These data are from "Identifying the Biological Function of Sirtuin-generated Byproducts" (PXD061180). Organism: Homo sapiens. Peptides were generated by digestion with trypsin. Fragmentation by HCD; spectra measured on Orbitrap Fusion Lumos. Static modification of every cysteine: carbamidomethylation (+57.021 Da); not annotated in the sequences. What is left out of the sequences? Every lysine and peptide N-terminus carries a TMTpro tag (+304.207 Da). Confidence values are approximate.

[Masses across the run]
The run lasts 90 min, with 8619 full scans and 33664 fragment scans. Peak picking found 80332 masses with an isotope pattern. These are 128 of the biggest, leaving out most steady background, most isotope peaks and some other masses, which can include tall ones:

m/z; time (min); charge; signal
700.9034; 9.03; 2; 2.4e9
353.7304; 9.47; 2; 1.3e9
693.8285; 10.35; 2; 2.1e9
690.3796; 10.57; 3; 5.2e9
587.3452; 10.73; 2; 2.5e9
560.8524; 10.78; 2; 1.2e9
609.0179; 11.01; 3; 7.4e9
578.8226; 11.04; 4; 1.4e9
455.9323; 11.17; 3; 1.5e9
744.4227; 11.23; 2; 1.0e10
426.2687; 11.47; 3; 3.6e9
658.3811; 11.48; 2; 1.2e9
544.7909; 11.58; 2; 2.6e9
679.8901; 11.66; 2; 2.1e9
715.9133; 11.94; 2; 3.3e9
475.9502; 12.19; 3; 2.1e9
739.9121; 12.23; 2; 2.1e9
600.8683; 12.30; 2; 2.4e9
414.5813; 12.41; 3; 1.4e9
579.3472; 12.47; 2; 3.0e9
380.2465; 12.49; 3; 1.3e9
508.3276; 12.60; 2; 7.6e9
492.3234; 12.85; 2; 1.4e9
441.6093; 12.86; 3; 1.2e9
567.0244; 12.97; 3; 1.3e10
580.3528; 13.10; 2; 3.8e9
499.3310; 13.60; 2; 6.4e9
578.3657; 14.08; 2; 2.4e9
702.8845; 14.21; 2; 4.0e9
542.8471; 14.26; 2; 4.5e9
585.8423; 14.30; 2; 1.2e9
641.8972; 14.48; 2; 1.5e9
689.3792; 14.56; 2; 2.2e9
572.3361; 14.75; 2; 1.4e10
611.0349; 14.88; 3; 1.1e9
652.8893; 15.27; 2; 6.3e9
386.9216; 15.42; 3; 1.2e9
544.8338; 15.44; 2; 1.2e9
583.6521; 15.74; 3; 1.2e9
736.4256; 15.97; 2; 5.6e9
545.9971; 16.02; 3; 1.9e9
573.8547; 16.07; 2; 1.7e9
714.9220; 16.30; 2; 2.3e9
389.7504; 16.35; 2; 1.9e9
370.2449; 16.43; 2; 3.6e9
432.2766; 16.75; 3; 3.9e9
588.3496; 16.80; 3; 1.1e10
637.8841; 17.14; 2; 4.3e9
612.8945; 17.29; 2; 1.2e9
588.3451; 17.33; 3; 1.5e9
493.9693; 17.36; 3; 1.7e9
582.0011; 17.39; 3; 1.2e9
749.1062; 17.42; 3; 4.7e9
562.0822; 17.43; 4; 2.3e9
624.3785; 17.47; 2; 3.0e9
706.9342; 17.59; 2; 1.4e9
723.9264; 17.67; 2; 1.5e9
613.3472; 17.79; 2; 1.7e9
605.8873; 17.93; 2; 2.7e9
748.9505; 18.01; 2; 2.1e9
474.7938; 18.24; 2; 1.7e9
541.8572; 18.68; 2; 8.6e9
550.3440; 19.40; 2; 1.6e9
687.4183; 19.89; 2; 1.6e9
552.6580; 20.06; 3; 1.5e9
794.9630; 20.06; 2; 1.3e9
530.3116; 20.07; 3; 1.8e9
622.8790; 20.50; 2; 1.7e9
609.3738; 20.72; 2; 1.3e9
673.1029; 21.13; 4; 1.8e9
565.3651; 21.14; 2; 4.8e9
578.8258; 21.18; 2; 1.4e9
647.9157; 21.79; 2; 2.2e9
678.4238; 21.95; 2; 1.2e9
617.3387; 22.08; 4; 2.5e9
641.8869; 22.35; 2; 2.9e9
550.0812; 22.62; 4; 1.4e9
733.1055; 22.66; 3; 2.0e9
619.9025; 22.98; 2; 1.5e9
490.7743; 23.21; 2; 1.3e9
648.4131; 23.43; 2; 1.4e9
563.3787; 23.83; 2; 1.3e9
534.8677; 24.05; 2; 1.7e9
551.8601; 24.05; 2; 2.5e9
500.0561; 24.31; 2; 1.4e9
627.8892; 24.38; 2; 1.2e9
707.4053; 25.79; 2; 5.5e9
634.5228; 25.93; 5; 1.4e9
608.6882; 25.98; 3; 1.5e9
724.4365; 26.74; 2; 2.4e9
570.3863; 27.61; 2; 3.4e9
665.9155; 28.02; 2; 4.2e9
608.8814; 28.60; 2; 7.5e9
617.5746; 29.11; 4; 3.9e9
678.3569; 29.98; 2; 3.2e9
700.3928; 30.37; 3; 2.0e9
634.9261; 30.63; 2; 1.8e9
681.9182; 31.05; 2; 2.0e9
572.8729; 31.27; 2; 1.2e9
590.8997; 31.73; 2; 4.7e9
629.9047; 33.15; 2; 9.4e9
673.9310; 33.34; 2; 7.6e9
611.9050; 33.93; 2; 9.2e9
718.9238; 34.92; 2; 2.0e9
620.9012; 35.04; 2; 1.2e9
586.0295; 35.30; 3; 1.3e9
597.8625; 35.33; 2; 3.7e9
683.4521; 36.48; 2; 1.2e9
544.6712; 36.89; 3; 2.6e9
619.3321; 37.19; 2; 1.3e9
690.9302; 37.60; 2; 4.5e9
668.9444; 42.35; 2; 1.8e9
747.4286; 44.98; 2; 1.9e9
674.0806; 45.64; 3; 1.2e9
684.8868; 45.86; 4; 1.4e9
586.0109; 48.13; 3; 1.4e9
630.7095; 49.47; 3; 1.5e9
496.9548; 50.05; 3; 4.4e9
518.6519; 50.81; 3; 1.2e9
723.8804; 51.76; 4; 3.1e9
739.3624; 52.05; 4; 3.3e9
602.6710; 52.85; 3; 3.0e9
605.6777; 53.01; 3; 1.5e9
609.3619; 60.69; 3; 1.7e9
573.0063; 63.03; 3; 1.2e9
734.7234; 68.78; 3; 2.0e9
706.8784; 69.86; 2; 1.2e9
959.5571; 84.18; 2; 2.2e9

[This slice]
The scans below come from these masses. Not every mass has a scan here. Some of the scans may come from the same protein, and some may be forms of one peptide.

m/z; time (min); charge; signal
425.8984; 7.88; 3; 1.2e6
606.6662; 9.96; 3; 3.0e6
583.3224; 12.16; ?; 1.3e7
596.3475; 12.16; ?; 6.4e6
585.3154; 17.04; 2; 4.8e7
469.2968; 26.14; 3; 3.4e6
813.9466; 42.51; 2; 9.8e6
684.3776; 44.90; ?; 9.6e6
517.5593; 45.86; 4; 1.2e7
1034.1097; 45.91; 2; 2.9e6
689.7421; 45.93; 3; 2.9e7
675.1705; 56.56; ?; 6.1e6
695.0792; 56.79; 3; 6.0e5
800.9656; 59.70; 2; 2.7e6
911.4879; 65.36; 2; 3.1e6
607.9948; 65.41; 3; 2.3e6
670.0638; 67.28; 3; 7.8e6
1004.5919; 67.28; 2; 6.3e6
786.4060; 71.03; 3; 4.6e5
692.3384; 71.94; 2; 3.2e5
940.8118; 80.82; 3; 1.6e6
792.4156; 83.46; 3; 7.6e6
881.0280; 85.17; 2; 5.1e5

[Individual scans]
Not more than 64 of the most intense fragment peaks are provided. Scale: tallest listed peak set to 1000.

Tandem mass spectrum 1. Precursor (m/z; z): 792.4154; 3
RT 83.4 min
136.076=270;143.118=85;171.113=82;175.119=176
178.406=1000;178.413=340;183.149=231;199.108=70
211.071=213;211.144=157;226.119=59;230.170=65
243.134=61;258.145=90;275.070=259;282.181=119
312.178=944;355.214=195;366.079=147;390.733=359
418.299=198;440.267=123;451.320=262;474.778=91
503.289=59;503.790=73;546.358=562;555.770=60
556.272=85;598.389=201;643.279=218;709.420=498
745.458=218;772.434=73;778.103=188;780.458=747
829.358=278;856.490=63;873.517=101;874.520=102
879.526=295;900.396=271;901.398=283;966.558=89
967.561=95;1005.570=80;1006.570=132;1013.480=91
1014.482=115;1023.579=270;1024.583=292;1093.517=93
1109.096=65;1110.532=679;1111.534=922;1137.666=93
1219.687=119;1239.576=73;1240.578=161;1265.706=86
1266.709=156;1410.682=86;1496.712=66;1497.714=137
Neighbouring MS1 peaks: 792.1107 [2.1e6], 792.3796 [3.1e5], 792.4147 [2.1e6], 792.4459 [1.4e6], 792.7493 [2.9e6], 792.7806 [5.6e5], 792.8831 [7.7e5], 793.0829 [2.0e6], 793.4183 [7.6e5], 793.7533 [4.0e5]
Sequence: LQYAVSGLEPLAWSEDHR, probability 99%
Source protein: General transcription factor 3C polypeptide 4 (GTF3C4, Q9UKN8)
Peak annotations: Imm-Y at 136.076, internal AV-CO at 143.118, internal AV at 171.113, y1 at 175.119, internal PL-CO at 183.149, internal PL at 211.144, internal LE at 243.134, internal AVS at 258.145, internal PLA at 282.181, y2 at 312.178, b1 at 418.299, b2 at 546.358, y9++ at 555.770, y5 at 643.279, b3 at 709.420, b4 at 780.458, y6 at 829.358, b5 at 879.526, y7 at 900.396, y7 isotope at 901.398, b6 at 966.558, b6 isotope at 967.561, b7-H2O at 1005.570, y8 at 1013.480, y8 isotope at 1014.482, b7 at 1023.579, b7 isotope at 1024.583, y9 at 1110.532, y9 isotope at 1111.534, y10 at 1239.576, b9 at 1265.706, y13 at 1496.712

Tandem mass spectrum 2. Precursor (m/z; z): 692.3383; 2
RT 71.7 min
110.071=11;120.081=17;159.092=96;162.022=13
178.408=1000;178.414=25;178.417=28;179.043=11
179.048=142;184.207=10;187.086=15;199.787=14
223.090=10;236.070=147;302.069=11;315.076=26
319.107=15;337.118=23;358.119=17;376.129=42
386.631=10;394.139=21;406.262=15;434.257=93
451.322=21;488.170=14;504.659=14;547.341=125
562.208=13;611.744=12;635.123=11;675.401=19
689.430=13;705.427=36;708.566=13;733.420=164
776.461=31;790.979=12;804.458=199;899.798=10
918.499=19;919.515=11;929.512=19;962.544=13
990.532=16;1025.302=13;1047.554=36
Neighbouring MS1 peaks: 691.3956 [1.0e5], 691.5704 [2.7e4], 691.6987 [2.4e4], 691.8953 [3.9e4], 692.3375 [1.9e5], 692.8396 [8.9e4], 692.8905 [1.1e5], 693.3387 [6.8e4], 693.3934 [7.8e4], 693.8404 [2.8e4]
Sequence: EIWAWGTGC, probability 99%
Source protein: Alsin (ALS2, Q96Q42)
Peak annotations: Imm-W at 159.092, y1 at 179.048, y2 at 236.070, y3-H2O at 319.107, y3 at 337.118, y4-H2O at 376.129, y4 at 394.139, a1 at 406.262, b1 at 434.257, b2 at 547.341, y5-H2O at 562.208, a3 at 705.427, b3 at 733.420, a4 at 776.461, b4 at 804.458, a5 at 962.544, b5 at 990.532, b6 at 1047.554

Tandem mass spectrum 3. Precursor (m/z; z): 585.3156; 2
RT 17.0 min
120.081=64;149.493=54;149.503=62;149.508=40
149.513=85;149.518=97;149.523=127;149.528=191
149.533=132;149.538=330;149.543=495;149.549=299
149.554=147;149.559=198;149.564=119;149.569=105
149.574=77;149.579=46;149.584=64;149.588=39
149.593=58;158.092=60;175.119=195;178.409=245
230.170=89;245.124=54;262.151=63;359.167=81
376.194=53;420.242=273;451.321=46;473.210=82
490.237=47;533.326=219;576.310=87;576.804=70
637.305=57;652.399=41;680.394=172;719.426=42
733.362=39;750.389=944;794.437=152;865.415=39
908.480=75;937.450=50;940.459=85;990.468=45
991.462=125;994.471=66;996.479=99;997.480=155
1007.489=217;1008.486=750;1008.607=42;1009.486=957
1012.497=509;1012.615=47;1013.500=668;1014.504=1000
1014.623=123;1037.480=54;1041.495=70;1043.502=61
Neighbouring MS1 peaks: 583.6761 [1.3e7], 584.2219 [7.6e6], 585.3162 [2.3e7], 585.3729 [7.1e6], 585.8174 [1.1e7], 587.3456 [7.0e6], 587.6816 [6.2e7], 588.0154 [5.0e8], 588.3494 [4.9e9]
Sequence: DLFNNSR, probability 99%
Source protein: Nucleus accumbens-associated protein 1 (NACC1, Q96RE7)
Peak annotations: Imm-F at 120.081, y1-NH3 at 158.092, y1 at 175.119, y2-NH3 at 245.124, y2 at 262.151, y3-NH3 at 359.167, y3 at 376.194, b1 at 420.242, y4-NH3 at 473.210, y4 at 490.237, b2 at 533.326, prec-H2O++ at 576.310, prec-NH3++ at 576.804, y5 at 637.305, a3 at 652.399, b3 at 680.394, y6-NH3 at 733.362, y6 at 750.389, b4 at 794.437, b5 at 908.480

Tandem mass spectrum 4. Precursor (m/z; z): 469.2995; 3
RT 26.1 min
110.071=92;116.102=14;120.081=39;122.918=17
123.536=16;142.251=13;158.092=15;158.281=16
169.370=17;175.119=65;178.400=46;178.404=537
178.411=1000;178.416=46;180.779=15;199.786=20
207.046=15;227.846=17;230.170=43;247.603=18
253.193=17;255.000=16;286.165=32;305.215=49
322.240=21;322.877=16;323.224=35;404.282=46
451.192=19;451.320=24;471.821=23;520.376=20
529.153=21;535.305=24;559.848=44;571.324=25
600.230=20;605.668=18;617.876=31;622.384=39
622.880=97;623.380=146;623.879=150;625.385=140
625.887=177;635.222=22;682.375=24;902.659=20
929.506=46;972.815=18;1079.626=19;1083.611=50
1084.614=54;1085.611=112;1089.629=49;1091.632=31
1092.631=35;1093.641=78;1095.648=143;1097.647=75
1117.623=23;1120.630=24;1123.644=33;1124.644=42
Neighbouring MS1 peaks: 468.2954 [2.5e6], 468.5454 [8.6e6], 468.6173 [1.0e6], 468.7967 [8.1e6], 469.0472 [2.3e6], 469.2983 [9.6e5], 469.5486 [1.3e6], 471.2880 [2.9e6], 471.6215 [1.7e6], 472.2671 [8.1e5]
Sequence: none found

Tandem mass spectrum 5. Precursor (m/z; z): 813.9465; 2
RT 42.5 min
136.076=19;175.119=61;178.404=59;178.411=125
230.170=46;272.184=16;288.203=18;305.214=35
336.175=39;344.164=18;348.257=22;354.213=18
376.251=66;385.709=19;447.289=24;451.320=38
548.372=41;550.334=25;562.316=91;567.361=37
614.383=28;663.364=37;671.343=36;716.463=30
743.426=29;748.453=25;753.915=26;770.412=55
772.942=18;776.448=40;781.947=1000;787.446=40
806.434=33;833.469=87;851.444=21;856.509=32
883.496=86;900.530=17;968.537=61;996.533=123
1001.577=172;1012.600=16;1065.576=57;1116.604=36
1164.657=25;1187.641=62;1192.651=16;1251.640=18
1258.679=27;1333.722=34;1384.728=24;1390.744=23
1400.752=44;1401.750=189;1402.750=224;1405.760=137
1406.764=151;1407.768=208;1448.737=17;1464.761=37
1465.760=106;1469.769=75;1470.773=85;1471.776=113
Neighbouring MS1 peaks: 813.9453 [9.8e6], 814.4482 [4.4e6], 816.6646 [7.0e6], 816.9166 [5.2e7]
Sequence: AADTIGYPVM(ox)IR, probability 99%
Source protein: Carbamoyl-phosphate synthase [ammonia], mitochondrial (CPS1, P31327)
Peak annotations: Imm-Y at 136.076, y1 at 175.119, y2 at 288.203, tag ion at 305.214, a1 at 348.257, b1 at 376.251, b2 at 447.289, b3 at 562.316, y5-CH4SO at 567.361, b4 at 663.364, a5 at 748.453, b5 at 776.448, prec-CH4SO++ at 781.947, y7-CH4SO at 787.446, b6 at 833.469, y7 at 851.444, y8-CH4SO at 900.530, a7 at 968.537, b7 at 996.533, y9-CH4SO at 1001.577, y9 at 1065.576, y10-CH4SO at 1116.604, a9 at 1164.657, y11-CH4SO at 1187.641, b9 at 1192.651, y11 at 1251.640

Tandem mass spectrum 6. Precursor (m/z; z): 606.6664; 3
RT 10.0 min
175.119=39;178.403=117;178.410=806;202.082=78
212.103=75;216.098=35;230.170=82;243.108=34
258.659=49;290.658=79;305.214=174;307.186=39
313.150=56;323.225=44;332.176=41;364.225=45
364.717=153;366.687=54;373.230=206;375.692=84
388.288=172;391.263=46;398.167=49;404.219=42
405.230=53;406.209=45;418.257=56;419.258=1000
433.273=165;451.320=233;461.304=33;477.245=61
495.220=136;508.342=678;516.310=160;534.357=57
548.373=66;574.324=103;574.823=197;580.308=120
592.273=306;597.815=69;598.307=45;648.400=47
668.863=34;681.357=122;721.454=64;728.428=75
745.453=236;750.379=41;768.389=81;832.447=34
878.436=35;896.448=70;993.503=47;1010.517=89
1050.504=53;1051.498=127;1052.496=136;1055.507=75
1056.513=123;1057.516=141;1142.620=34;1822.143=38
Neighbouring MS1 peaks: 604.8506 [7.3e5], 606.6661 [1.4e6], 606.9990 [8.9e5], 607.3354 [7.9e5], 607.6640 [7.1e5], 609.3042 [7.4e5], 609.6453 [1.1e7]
Sequence: QM(ox)TSQNSNVGK, probability 90%
Source protein: Erythroid differentiation-related factor 1 (EDRF1, Q3B7T1)
Peak annotations: tag ion at 305.214, b1 at 433.273, y1 at 451.320, y2 at 508.342, b2-CH4SO at 516.310, b2 at 580.308, b3 at 681.357, y4 at 721.454, b4-H2O at 750.379, b4 at 768.389, b5-CH4SO at 832.447, b5-H2O at 878.436, b5 at 896.448

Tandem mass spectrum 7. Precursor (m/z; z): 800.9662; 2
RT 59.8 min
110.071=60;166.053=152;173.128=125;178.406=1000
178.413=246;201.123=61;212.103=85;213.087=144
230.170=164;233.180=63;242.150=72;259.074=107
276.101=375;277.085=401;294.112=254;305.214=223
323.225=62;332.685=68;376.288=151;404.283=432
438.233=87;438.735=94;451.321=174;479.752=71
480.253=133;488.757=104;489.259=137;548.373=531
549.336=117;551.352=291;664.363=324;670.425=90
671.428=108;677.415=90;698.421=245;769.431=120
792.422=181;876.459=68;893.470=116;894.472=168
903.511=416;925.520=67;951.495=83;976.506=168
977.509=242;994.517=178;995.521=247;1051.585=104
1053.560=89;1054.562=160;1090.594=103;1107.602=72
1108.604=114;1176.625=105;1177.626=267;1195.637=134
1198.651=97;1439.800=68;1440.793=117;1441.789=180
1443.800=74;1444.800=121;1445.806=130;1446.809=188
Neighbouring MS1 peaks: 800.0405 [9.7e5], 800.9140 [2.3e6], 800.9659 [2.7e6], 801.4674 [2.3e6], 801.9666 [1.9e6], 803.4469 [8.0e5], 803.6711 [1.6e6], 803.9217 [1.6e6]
Sequence: VFFPEEPK, probability 99%
Source protein: DNA-directed RNA polymerases I, II, and III subunit RPABC1 (POLR2E, P19388)
Peak annotations: tag ion at 305.214, a1 at 376.288, b1 at 404.283, y1 at 451.321, y2 at 548.373, b2 at 551.352, a3 at 670.425, y3 at 677.415, b3 at 698.421, y5 at 903.511, b6 at 1053.560

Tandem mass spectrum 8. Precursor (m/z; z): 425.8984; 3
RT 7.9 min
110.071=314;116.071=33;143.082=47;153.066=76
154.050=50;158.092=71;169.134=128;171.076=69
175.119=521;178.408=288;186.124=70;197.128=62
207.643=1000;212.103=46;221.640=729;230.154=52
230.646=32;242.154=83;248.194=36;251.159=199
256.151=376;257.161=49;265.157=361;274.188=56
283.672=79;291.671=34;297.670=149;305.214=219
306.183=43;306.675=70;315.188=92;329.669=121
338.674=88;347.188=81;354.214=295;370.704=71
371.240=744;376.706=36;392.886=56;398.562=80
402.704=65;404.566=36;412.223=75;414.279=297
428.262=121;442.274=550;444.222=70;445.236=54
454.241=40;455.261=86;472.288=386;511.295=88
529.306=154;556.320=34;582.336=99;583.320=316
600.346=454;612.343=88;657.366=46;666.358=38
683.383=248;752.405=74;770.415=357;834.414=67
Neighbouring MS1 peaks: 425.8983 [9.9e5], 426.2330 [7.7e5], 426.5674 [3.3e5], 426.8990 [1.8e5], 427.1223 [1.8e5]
Sequence: HSM(ox)QTPVR, probability 99%
Source protein: General transcription factor 3C polypeptide 4 (GTF3C4, Q9UKN8)
Peak annotations: Imm-H at 110.071, y1-NH3 at 158.092, internal PV-CO at 169.134, y1 at 175.119, y3++ at 186.124, internal PV at 197.128, b1++ at 221.640, b2-H2O++ at 256.151, y2-NH3 at 257.161, b2++ at 265.157, y2 at 274.188, y5-H2O++ at 291.671, tag ion at 305.214, b3-H2O++ at 329.669, b3++ at 338.674, y3-NH3 at 354.214, y3 at 371.240, b4++ at 402.704, prec-CH4SO+++ at 404.566, a1 at 414.279, b1 at 442.274, b5-H2O++ at 444.222, y4-NH3 at 455.261, y4 at 472.288, b2-H2O at 511.295, b2 at 529.306, y5-H2O at 582.336, y5-NH3 at 583.320, y5 at 600.346, b3-CH4SO at 612.343, y6-CH4SO at 683.383, y7-CH4SO at 770.415, y7 at 834.414

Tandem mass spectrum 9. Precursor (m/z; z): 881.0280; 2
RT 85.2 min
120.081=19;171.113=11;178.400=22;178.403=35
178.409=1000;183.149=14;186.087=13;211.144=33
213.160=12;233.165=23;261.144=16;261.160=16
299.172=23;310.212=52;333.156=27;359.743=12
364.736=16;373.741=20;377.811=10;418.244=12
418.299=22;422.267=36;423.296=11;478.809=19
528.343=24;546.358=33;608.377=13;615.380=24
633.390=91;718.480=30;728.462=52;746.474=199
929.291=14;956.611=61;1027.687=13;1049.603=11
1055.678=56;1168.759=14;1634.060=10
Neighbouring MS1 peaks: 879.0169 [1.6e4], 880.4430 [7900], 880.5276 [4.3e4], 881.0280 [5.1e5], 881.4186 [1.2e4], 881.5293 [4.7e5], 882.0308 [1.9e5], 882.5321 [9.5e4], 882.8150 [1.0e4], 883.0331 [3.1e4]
Sequence: IQSIPLVIGQFLE, probability 99%
Source protein: 26S proteasome regulatory subunit 6B (PSMC4, P43686)
Peak annotations: Imm-F at 120.081, y2 at 261.144, internal IGQ at 299.172, internal PLV at 310.212, internal GQF at 333.156, b1 at 418.299, internal IPLV at 423.296, b2-H2O at 528.343, b2 at 546.358, internal PLVIGQ at 608.377, b3-H2O at 615.380, b3 at 633.390, a4 at 718.480, b4-H2O at 728.462, b4 at 746.474, b6 at 956.611, a7 at 1027.687, b7 at 1055.678, b8 at 1168.759

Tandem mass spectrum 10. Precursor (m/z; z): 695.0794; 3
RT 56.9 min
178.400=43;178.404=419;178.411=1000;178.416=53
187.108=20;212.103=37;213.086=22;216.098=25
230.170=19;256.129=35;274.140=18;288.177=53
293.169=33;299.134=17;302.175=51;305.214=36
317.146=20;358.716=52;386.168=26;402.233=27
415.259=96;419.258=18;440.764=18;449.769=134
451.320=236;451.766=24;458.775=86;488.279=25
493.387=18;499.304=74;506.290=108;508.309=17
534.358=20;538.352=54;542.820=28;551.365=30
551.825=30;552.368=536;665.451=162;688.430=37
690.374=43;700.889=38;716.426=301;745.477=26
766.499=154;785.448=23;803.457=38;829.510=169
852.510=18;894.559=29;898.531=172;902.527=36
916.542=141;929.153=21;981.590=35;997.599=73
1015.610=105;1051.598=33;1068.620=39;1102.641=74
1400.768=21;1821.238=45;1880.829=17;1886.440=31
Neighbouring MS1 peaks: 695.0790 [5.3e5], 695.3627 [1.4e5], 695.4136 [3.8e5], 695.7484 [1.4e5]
Sequence: NSPLLSVSSQTITK, probability 99%
Source protein: RING finger protein 214 (RNF214, Q8ND24)
Peak annotations: internal SV at 187.108, internal SQ at 216.098, internal SVS-H2O at 256.129, internal SVS at 274.140, internal SQT-H2O at 299.134, tag ion at 305.214, internal SQT at 317.146, b1 at 419.258, y1 at 451.320, b2-H2O at 488.279, b2 at 506.290, y2-H2O at 534.358, y2 at 552.368, y3 at 665.451, a4 at 688.430, b4 at 716.426, y4 at 766.499, b5 at 829.510, y5 at 894.559, b6-H2O at 898.531, b6 at 916.542, y6 at 981.590, b7-H2O at 997.599, b7 at 1015.610, y7-NH3 at 1051.598, y7 at 1068.620, b8 at 1102.641, b11-H2O at 1400.768

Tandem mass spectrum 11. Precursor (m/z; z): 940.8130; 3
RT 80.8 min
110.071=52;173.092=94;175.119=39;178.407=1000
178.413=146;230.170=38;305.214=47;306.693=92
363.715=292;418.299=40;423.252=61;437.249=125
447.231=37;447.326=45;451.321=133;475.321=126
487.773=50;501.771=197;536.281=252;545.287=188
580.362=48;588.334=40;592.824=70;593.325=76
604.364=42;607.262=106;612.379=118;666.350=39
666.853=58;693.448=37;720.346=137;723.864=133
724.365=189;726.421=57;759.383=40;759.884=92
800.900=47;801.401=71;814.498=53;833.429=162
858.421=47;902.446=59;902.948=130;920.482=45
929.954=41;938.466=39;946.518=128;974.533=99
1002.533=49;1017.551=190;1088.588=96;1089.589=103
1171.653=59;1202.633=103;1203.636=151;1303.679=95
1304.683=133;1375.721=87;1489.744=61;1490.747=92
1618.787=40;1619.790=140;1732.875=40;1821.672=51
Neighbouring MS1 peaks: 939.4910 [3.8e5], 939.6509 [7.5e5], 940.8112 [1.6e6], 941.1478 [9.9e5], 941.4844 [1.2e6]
Sequence: GIHNFESIEDATNAALLLCNTGR, probability 99%
Source protein: Erythroid differentiation-related factor 1 (EDRF1, Q3B7T1)
Peak annotations: Imm-H at 110.071, internal AT at 173.092, y1 at 175.119, tag ion at 305.214, b3++ at 306.693, b4++ at 363.715, b5++ at 437.249, y4 at 447.231, a2 at 447.326, b2 at 475.321, b6++ at 501.771, b7-H2O++ at 536.281, b7++ at 545.287, b8-H2O++ at 592.824, b8-H2O++ isotope at 593.325, y5 at 607.262, b3 at 612.379, b9++ at 666.350, b9++ isotope at 666.853, y6 at 720.346, b10++ at 723.864, b10++ isotope at 724.365, b4 at 726.421, b11++ at 759.383, b12-H2O++ at 800.900, b12-H2O++ isotope at 801.401, y7 at 833.429, b13-NH3++ at 858.421, b14++ at 902.446, y8 at 946.518, a6 at 974.533, b6 at 1002.533, y9 at 1017.551, y10 at 1088.588, y10 isotope at 1089.589, y12 at 1303.679, y12 isotope at 1304.683, y14 at 1489.744, y14 isotope at 1490.747

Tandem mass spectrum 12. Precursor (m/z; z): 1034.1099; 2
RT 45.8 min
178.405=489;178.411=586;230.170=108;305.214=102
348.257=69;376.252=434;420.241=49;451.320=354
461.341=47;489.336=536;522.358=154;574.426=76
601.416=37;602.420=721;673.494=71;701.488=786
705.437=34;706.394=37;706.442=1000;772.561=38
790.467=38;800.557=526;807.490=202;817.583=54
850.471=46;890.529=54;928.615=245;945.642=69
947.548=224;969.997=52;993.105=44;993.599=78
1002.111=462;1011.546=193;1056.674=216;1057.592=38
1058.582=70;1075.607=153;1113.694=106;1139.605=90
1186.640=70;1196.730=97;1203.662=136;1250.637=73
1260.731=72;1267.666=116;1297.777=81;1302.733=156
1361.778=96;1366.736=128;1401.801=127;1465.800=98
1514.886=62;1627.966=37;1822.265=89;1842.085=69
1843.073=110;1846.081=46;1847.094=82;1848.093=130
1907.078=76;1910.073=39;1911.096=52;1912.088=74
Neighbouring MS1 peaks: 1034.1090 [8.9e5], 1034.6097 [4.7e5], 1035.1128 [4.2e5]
Sequence: ALIVVQQGM(ox)TPSAK, probability 99%
Source protein: DNA-directed RNA polymerases I, II, and III subunit RPABC1 (POLR2E, P19388)
Peak annotations: tag ion at 305.214, a1 at 348.257, b1 at 376.252, y1 at 451.320, a2 at 461.341, b2 at 489.336, y2 at 522.358, a3 at 574.426, b3 at 602.420, a4 at 673.494, b4 at 701.488, y4 at 706.442, a5 at 772.561, y5-NH3 at 790.467, b5 at 800.557, y5 at 807.490, y6-CH4SO at 890.529, b6 at 928.615, y7-CH4SO at 947.548, prec-CH4SO++ at 1002.111, y7 at 1011.546, b7 at 1056.674, y8-CH4SO at 1075.607, b8 at 1113.694, y8 at 1139.605, b9-CH4SO at 1196.730, y9-CH4SO at 1203.662, y9-NH3 at 1250.637, b9 at 1260.731, y9 at 1267.666, b10-CH4SO at 1297.777, y10-CH4SO at 1302.733, b10 at 1361.778, y10 at 1366.736, y11-CH4SO at 1401.801, y11 at 1465.800, y12-CH4SO at 1514.886, y13-CH4SO at 1627.966

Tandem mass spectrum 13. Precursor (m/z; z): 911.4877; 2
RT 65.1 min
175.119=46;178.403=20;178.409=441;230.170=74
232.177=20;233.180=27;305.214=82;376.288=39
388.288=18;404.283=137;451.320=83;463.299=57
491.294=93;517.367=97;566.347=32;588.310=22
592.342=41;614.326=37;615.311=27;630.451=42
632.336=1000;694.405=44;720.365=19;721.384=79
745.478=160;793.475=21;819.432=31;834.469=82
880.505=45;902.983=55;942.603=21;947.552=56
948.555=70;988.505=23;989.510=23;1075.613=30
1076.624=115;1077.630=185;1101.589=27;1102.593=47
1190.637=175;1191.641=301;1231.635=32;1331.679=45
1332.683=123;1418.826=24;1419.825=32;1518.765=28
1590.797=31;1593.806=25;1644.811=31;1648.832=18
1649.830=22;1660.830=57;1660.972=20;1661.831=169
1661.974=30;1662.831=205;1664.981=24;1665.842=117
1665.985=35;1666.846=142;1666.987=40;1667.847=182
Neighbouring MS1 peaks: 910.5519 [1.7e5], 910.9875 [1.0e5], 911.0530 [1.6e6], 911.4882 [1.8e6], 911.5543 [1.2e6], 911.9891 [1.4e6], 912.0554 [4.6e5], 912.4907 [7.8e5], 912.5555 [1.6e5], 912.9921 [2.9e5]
Sequence: WTELLQDPSTATR, probability 99%
Source protein: Syntaxin-6 (STX6, O43752)
Peak annotations: y1 at 175.119, tag ion at 305.214, a1 at 463.299, b1 at 491.294, b2 at 592.342, y6-H2O at 614.326, y6-NH3 at 615.311, y6 at 632.336, b3 at 721.384, b4 at 834.469, b5 at 947.552, y9 at 988.505, y9 isotope at 989.510, b6 at 1075.613, y10 at 1101.589, b7 at 1190.637, y12 at 1331.679

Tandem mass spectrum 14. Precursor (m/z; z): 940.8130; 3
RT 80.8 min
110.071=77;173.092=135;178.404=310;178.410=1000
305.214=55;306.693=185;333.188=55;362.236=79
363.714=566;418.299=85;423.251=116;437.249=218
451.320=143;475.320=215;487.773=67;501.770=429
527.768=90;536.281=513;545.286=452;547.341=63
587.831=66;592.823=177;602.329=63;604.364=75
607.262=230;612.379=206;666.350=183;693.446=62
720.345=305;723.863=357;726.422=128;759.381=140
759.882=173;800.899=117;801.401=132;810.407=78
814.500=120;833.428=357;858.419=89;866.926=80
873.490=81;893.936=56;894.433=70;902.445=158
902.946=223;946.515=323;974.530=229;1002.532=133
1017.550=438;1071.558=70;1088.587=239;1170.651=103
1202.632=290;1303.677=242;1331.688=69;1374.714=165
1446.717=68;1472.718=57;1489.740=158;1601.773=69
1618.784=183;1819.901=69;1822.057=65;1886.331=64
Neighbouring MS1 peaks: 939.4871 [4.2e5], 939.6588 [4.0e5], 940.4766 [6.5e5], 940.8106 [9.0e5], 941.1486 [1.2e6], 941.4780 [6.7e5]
The same precursor as scan 11 and at about the same time. Shared peaks include scan 11's y5, y6, y7, y8, y9, y10, y12 and y14.
Sequence: GIHNFESIEDATNAALLLCNTGR, probability 99%
Source protein: Erythroid differentiation-related factor 1 (EDRF1, Q3B7T1)
Peak annotations: Imm-H at 110.071, internal AT at 173.092, tag ion at 305.214, b3++ at 306.693, y3 at 333.188, b1 at 362.236, b4++ at 363.714, b5++ at 437.249, b2 at 475.320, b6++ at 501.770, b7-H2O++ at 536.281, b7++ at 545.286, b8-H2O++ at 592.823, y5 at 607.262, b3 at 612.379, b9++ at 666.350, y6 at 720.345, b10++ at 723.863, b4 at 726.422, b11++ at 759.381, b11++ isotope at 759.882, b12-H2O++ at 800.899, b12-H2O++ isotope at 801.401, y7 at 833.428, b13-NH3++ at 858.419, b13++ at 866.926, b5 at 873.490, b14-NH3++ at 893.936, b14-NH3++ isotope at 894.433, b14++ at 902.445, b14++ isotope at 902.946, y8 at 946.515, b6 at 1002.532, y9 at 1017.550, b7-H2O at 1071.558, y10 at 1088.587, y12 at 1303.677, b9 at 1331.688, y13 at 1374.714, b10 at 1446.717, y14-NH3 at 1472.718, y14 at 1489.740, b12-NH3 at 1601.773

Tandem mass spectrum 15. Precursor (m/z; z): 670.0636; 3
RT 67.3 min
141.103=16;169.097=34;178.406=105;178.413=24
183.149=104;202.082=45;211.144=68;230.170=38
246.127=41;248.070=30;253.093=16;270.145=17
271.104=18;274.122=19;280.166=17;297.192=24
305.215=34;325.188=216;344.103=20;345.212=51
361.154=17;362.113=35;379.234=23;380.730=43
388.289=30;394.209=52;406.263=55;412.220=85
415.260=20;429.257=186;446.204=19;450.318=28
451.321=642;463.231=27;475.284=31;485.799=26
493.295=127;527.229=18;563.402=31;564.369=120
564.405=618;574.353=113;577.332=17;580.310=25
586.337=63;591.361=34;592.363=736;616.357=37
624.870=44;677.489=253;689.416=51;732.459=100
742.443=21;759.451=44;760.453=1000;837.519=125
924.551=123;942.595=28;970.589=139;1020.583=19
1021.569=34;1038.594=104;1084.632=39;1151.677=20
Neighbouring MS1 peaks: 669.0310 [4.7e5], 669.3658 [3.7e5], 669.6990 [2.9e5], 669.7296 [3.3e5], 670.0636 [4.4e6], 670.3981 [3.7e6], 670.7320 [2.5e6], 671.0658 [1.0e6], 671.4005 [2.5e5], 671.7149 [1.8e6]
Sequence: TSVPAPLNSCLLK, probability 99%
Source protein: General transcription factor 3C polypeptide 4 (GTF3C4, Q9UKN8)
Peak annotations: internal PA-CO at 141.103, internal PA at 169.097, internal PL-CO at 183.149, internal NS at 202.082, internal PL at 211.144, internal CL-CO at 246.127, internal SC at 248.070, internal CL at 274.122, tag ion at 305.215, internal PLN at 325.188, internal NSC-H2O at 344.103, internal SCL at 361.154, internal NSC at 362.113, internal PAPL at 379.234, b1 at 406.263, internal PLNS at 412.220, y1 at 451.321, b2-H2O at 475.284, b2 at 493.295, a3 at 564.369, y2 at 564.405, b3-H2O at 574.353, internal PAPLNS at 580.310, b3 at 592.363, y8-NH3++ at 616.357, y8++ at 624.870, y3 at 677.489, b4 at 689.416, a5 at 732.459, b5-H2O at 742.443, b5 at 760.453, y4 at 837.519, y5 at 924.551, a7 at 942.595, b7 at 970.589, y6-H2O at 1020.583, y6-NH3 at 1021.569, y6 at 1038.594, b8 at 1084.632, y7 at 1151.677

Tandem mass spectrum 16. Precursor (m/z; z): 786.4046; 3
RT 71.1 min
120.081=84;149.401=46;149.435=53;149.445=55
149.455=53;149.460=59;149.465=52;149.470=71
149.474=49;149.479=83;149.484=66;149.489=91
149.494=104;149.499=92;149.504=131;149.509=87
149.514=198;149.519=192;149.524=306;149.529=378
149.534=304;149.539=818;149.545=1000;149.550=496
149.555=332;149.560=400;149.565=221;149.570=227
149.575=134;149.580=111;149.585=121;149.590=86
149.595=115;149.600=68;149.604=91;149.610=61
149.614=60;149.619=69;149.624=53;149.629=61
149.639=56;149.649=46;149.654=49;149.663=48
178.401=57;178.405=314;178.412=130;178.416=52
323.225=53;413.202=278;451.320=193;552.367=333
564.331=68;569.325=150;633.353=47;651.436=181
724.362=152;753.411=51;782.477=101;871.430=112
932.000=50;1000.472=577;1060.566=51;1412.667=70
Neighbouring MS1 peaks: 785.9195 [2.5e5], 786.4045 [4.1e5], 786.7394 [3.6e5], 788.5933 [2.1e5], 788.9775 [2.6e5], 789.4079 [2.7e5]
Sequence: TSACFEPSLDYMVTK, probability 99%
Source protein: Carbamoyl-phosphate synthase [ammonia], mitochondrial (CPS1, P31327)
Peak annotations: Imm-F at 120.081, y1 at 451.320, y2 at 552.367, b3 at 564.331, y3 at 651.436, b4 at 724.362, y4 at 782.477, b5 at 871.430, b6 at 1000.472, y6 at 1060.566, b10 at 1412.667

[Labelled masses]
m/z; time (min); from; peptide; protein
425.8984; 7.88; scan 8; HSM(ox)QTPVR; GTF3C4
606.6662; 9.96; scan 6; QM(ox)TSQNSNVGK; EDRF1
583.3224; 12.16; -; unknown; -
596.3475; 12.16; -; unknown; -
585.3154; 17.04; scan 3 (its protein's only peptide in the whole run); DLFNNSR; NACC1 (rests on one peptide)
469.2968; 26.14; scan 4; unknown; -
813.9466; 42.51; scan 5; AADTIGYPVM(ox)IR; CPS1
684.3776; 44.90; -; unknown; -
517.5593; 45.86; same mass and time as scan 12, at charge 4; ALIVVQQGM(ox)TPSAK; POLR2E
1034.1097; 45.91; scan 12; ALIVVQQGM(ox)TPSAK; POLR2E
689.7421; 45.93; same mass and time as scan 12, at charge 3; ALIVVQQGM(ox)TPSAK; POLR2E
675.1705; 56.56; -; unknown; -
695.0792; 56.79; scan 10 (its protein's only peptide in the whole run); NSPLLSVSSQTITK; RNF214 (rests on one peptide)
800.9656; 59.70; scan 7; VFFPEEPK; POLR2E
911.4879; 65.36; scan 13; WTELLQDPSTATR; STX6
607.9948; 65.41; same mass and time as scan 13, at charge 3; WTELLQDPSTATR; STX6
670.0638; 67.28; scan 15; TSVPAPLNSCLLK; GTF3C4
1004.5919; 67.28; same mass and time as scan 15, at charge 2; TSVPAPLNSCLLK; GTF3C4
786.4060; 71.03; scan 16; TSACFEPSLDYMVTK; CPS1
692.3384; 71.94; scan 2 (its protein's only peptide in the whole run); EIWAWGTGC; ALS2 (rests on one peptide)
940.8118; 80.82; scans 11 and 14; GIHNFESIEDATNAALLLCNTGR; EDRF1
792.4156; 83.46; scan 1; LQYAVSGLEPLAWSEDHR; GTF3C4
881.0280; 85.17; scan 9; IQSIPLVIGQFLE; PSMC4

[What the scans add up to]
- Scans 1, 8 and 15: 3 peptides of General transcription factor 3C polypeptide 4 (GTF3C4, Q9UKN8). These scans cover residues 60-77, 107-119 and 243-250 of its 822 residues.
- Scans 5 and 16: 2 peptides of Carbamoyl-phosphate synthase [ammonia], mitochondrial (CPS1, P31327). These scans cover residues 576-587 and 758-772 of its 1500 residues.
- Scans 6, 11 and 14: 2 peptides of Erythroid differentiation-related factor 1 (EDRF1, Q3B7T1). These scans cover residues 886-908 and 1090-1100 of its 1238 residues.
- Scans 7 and 12: 2 peptides of DNA-directed RNA polymerases I, II, and III subunit RPABC1 (POLR2E, P19388). These scans cover residues 74-81 and 102-115 of its 210 residues.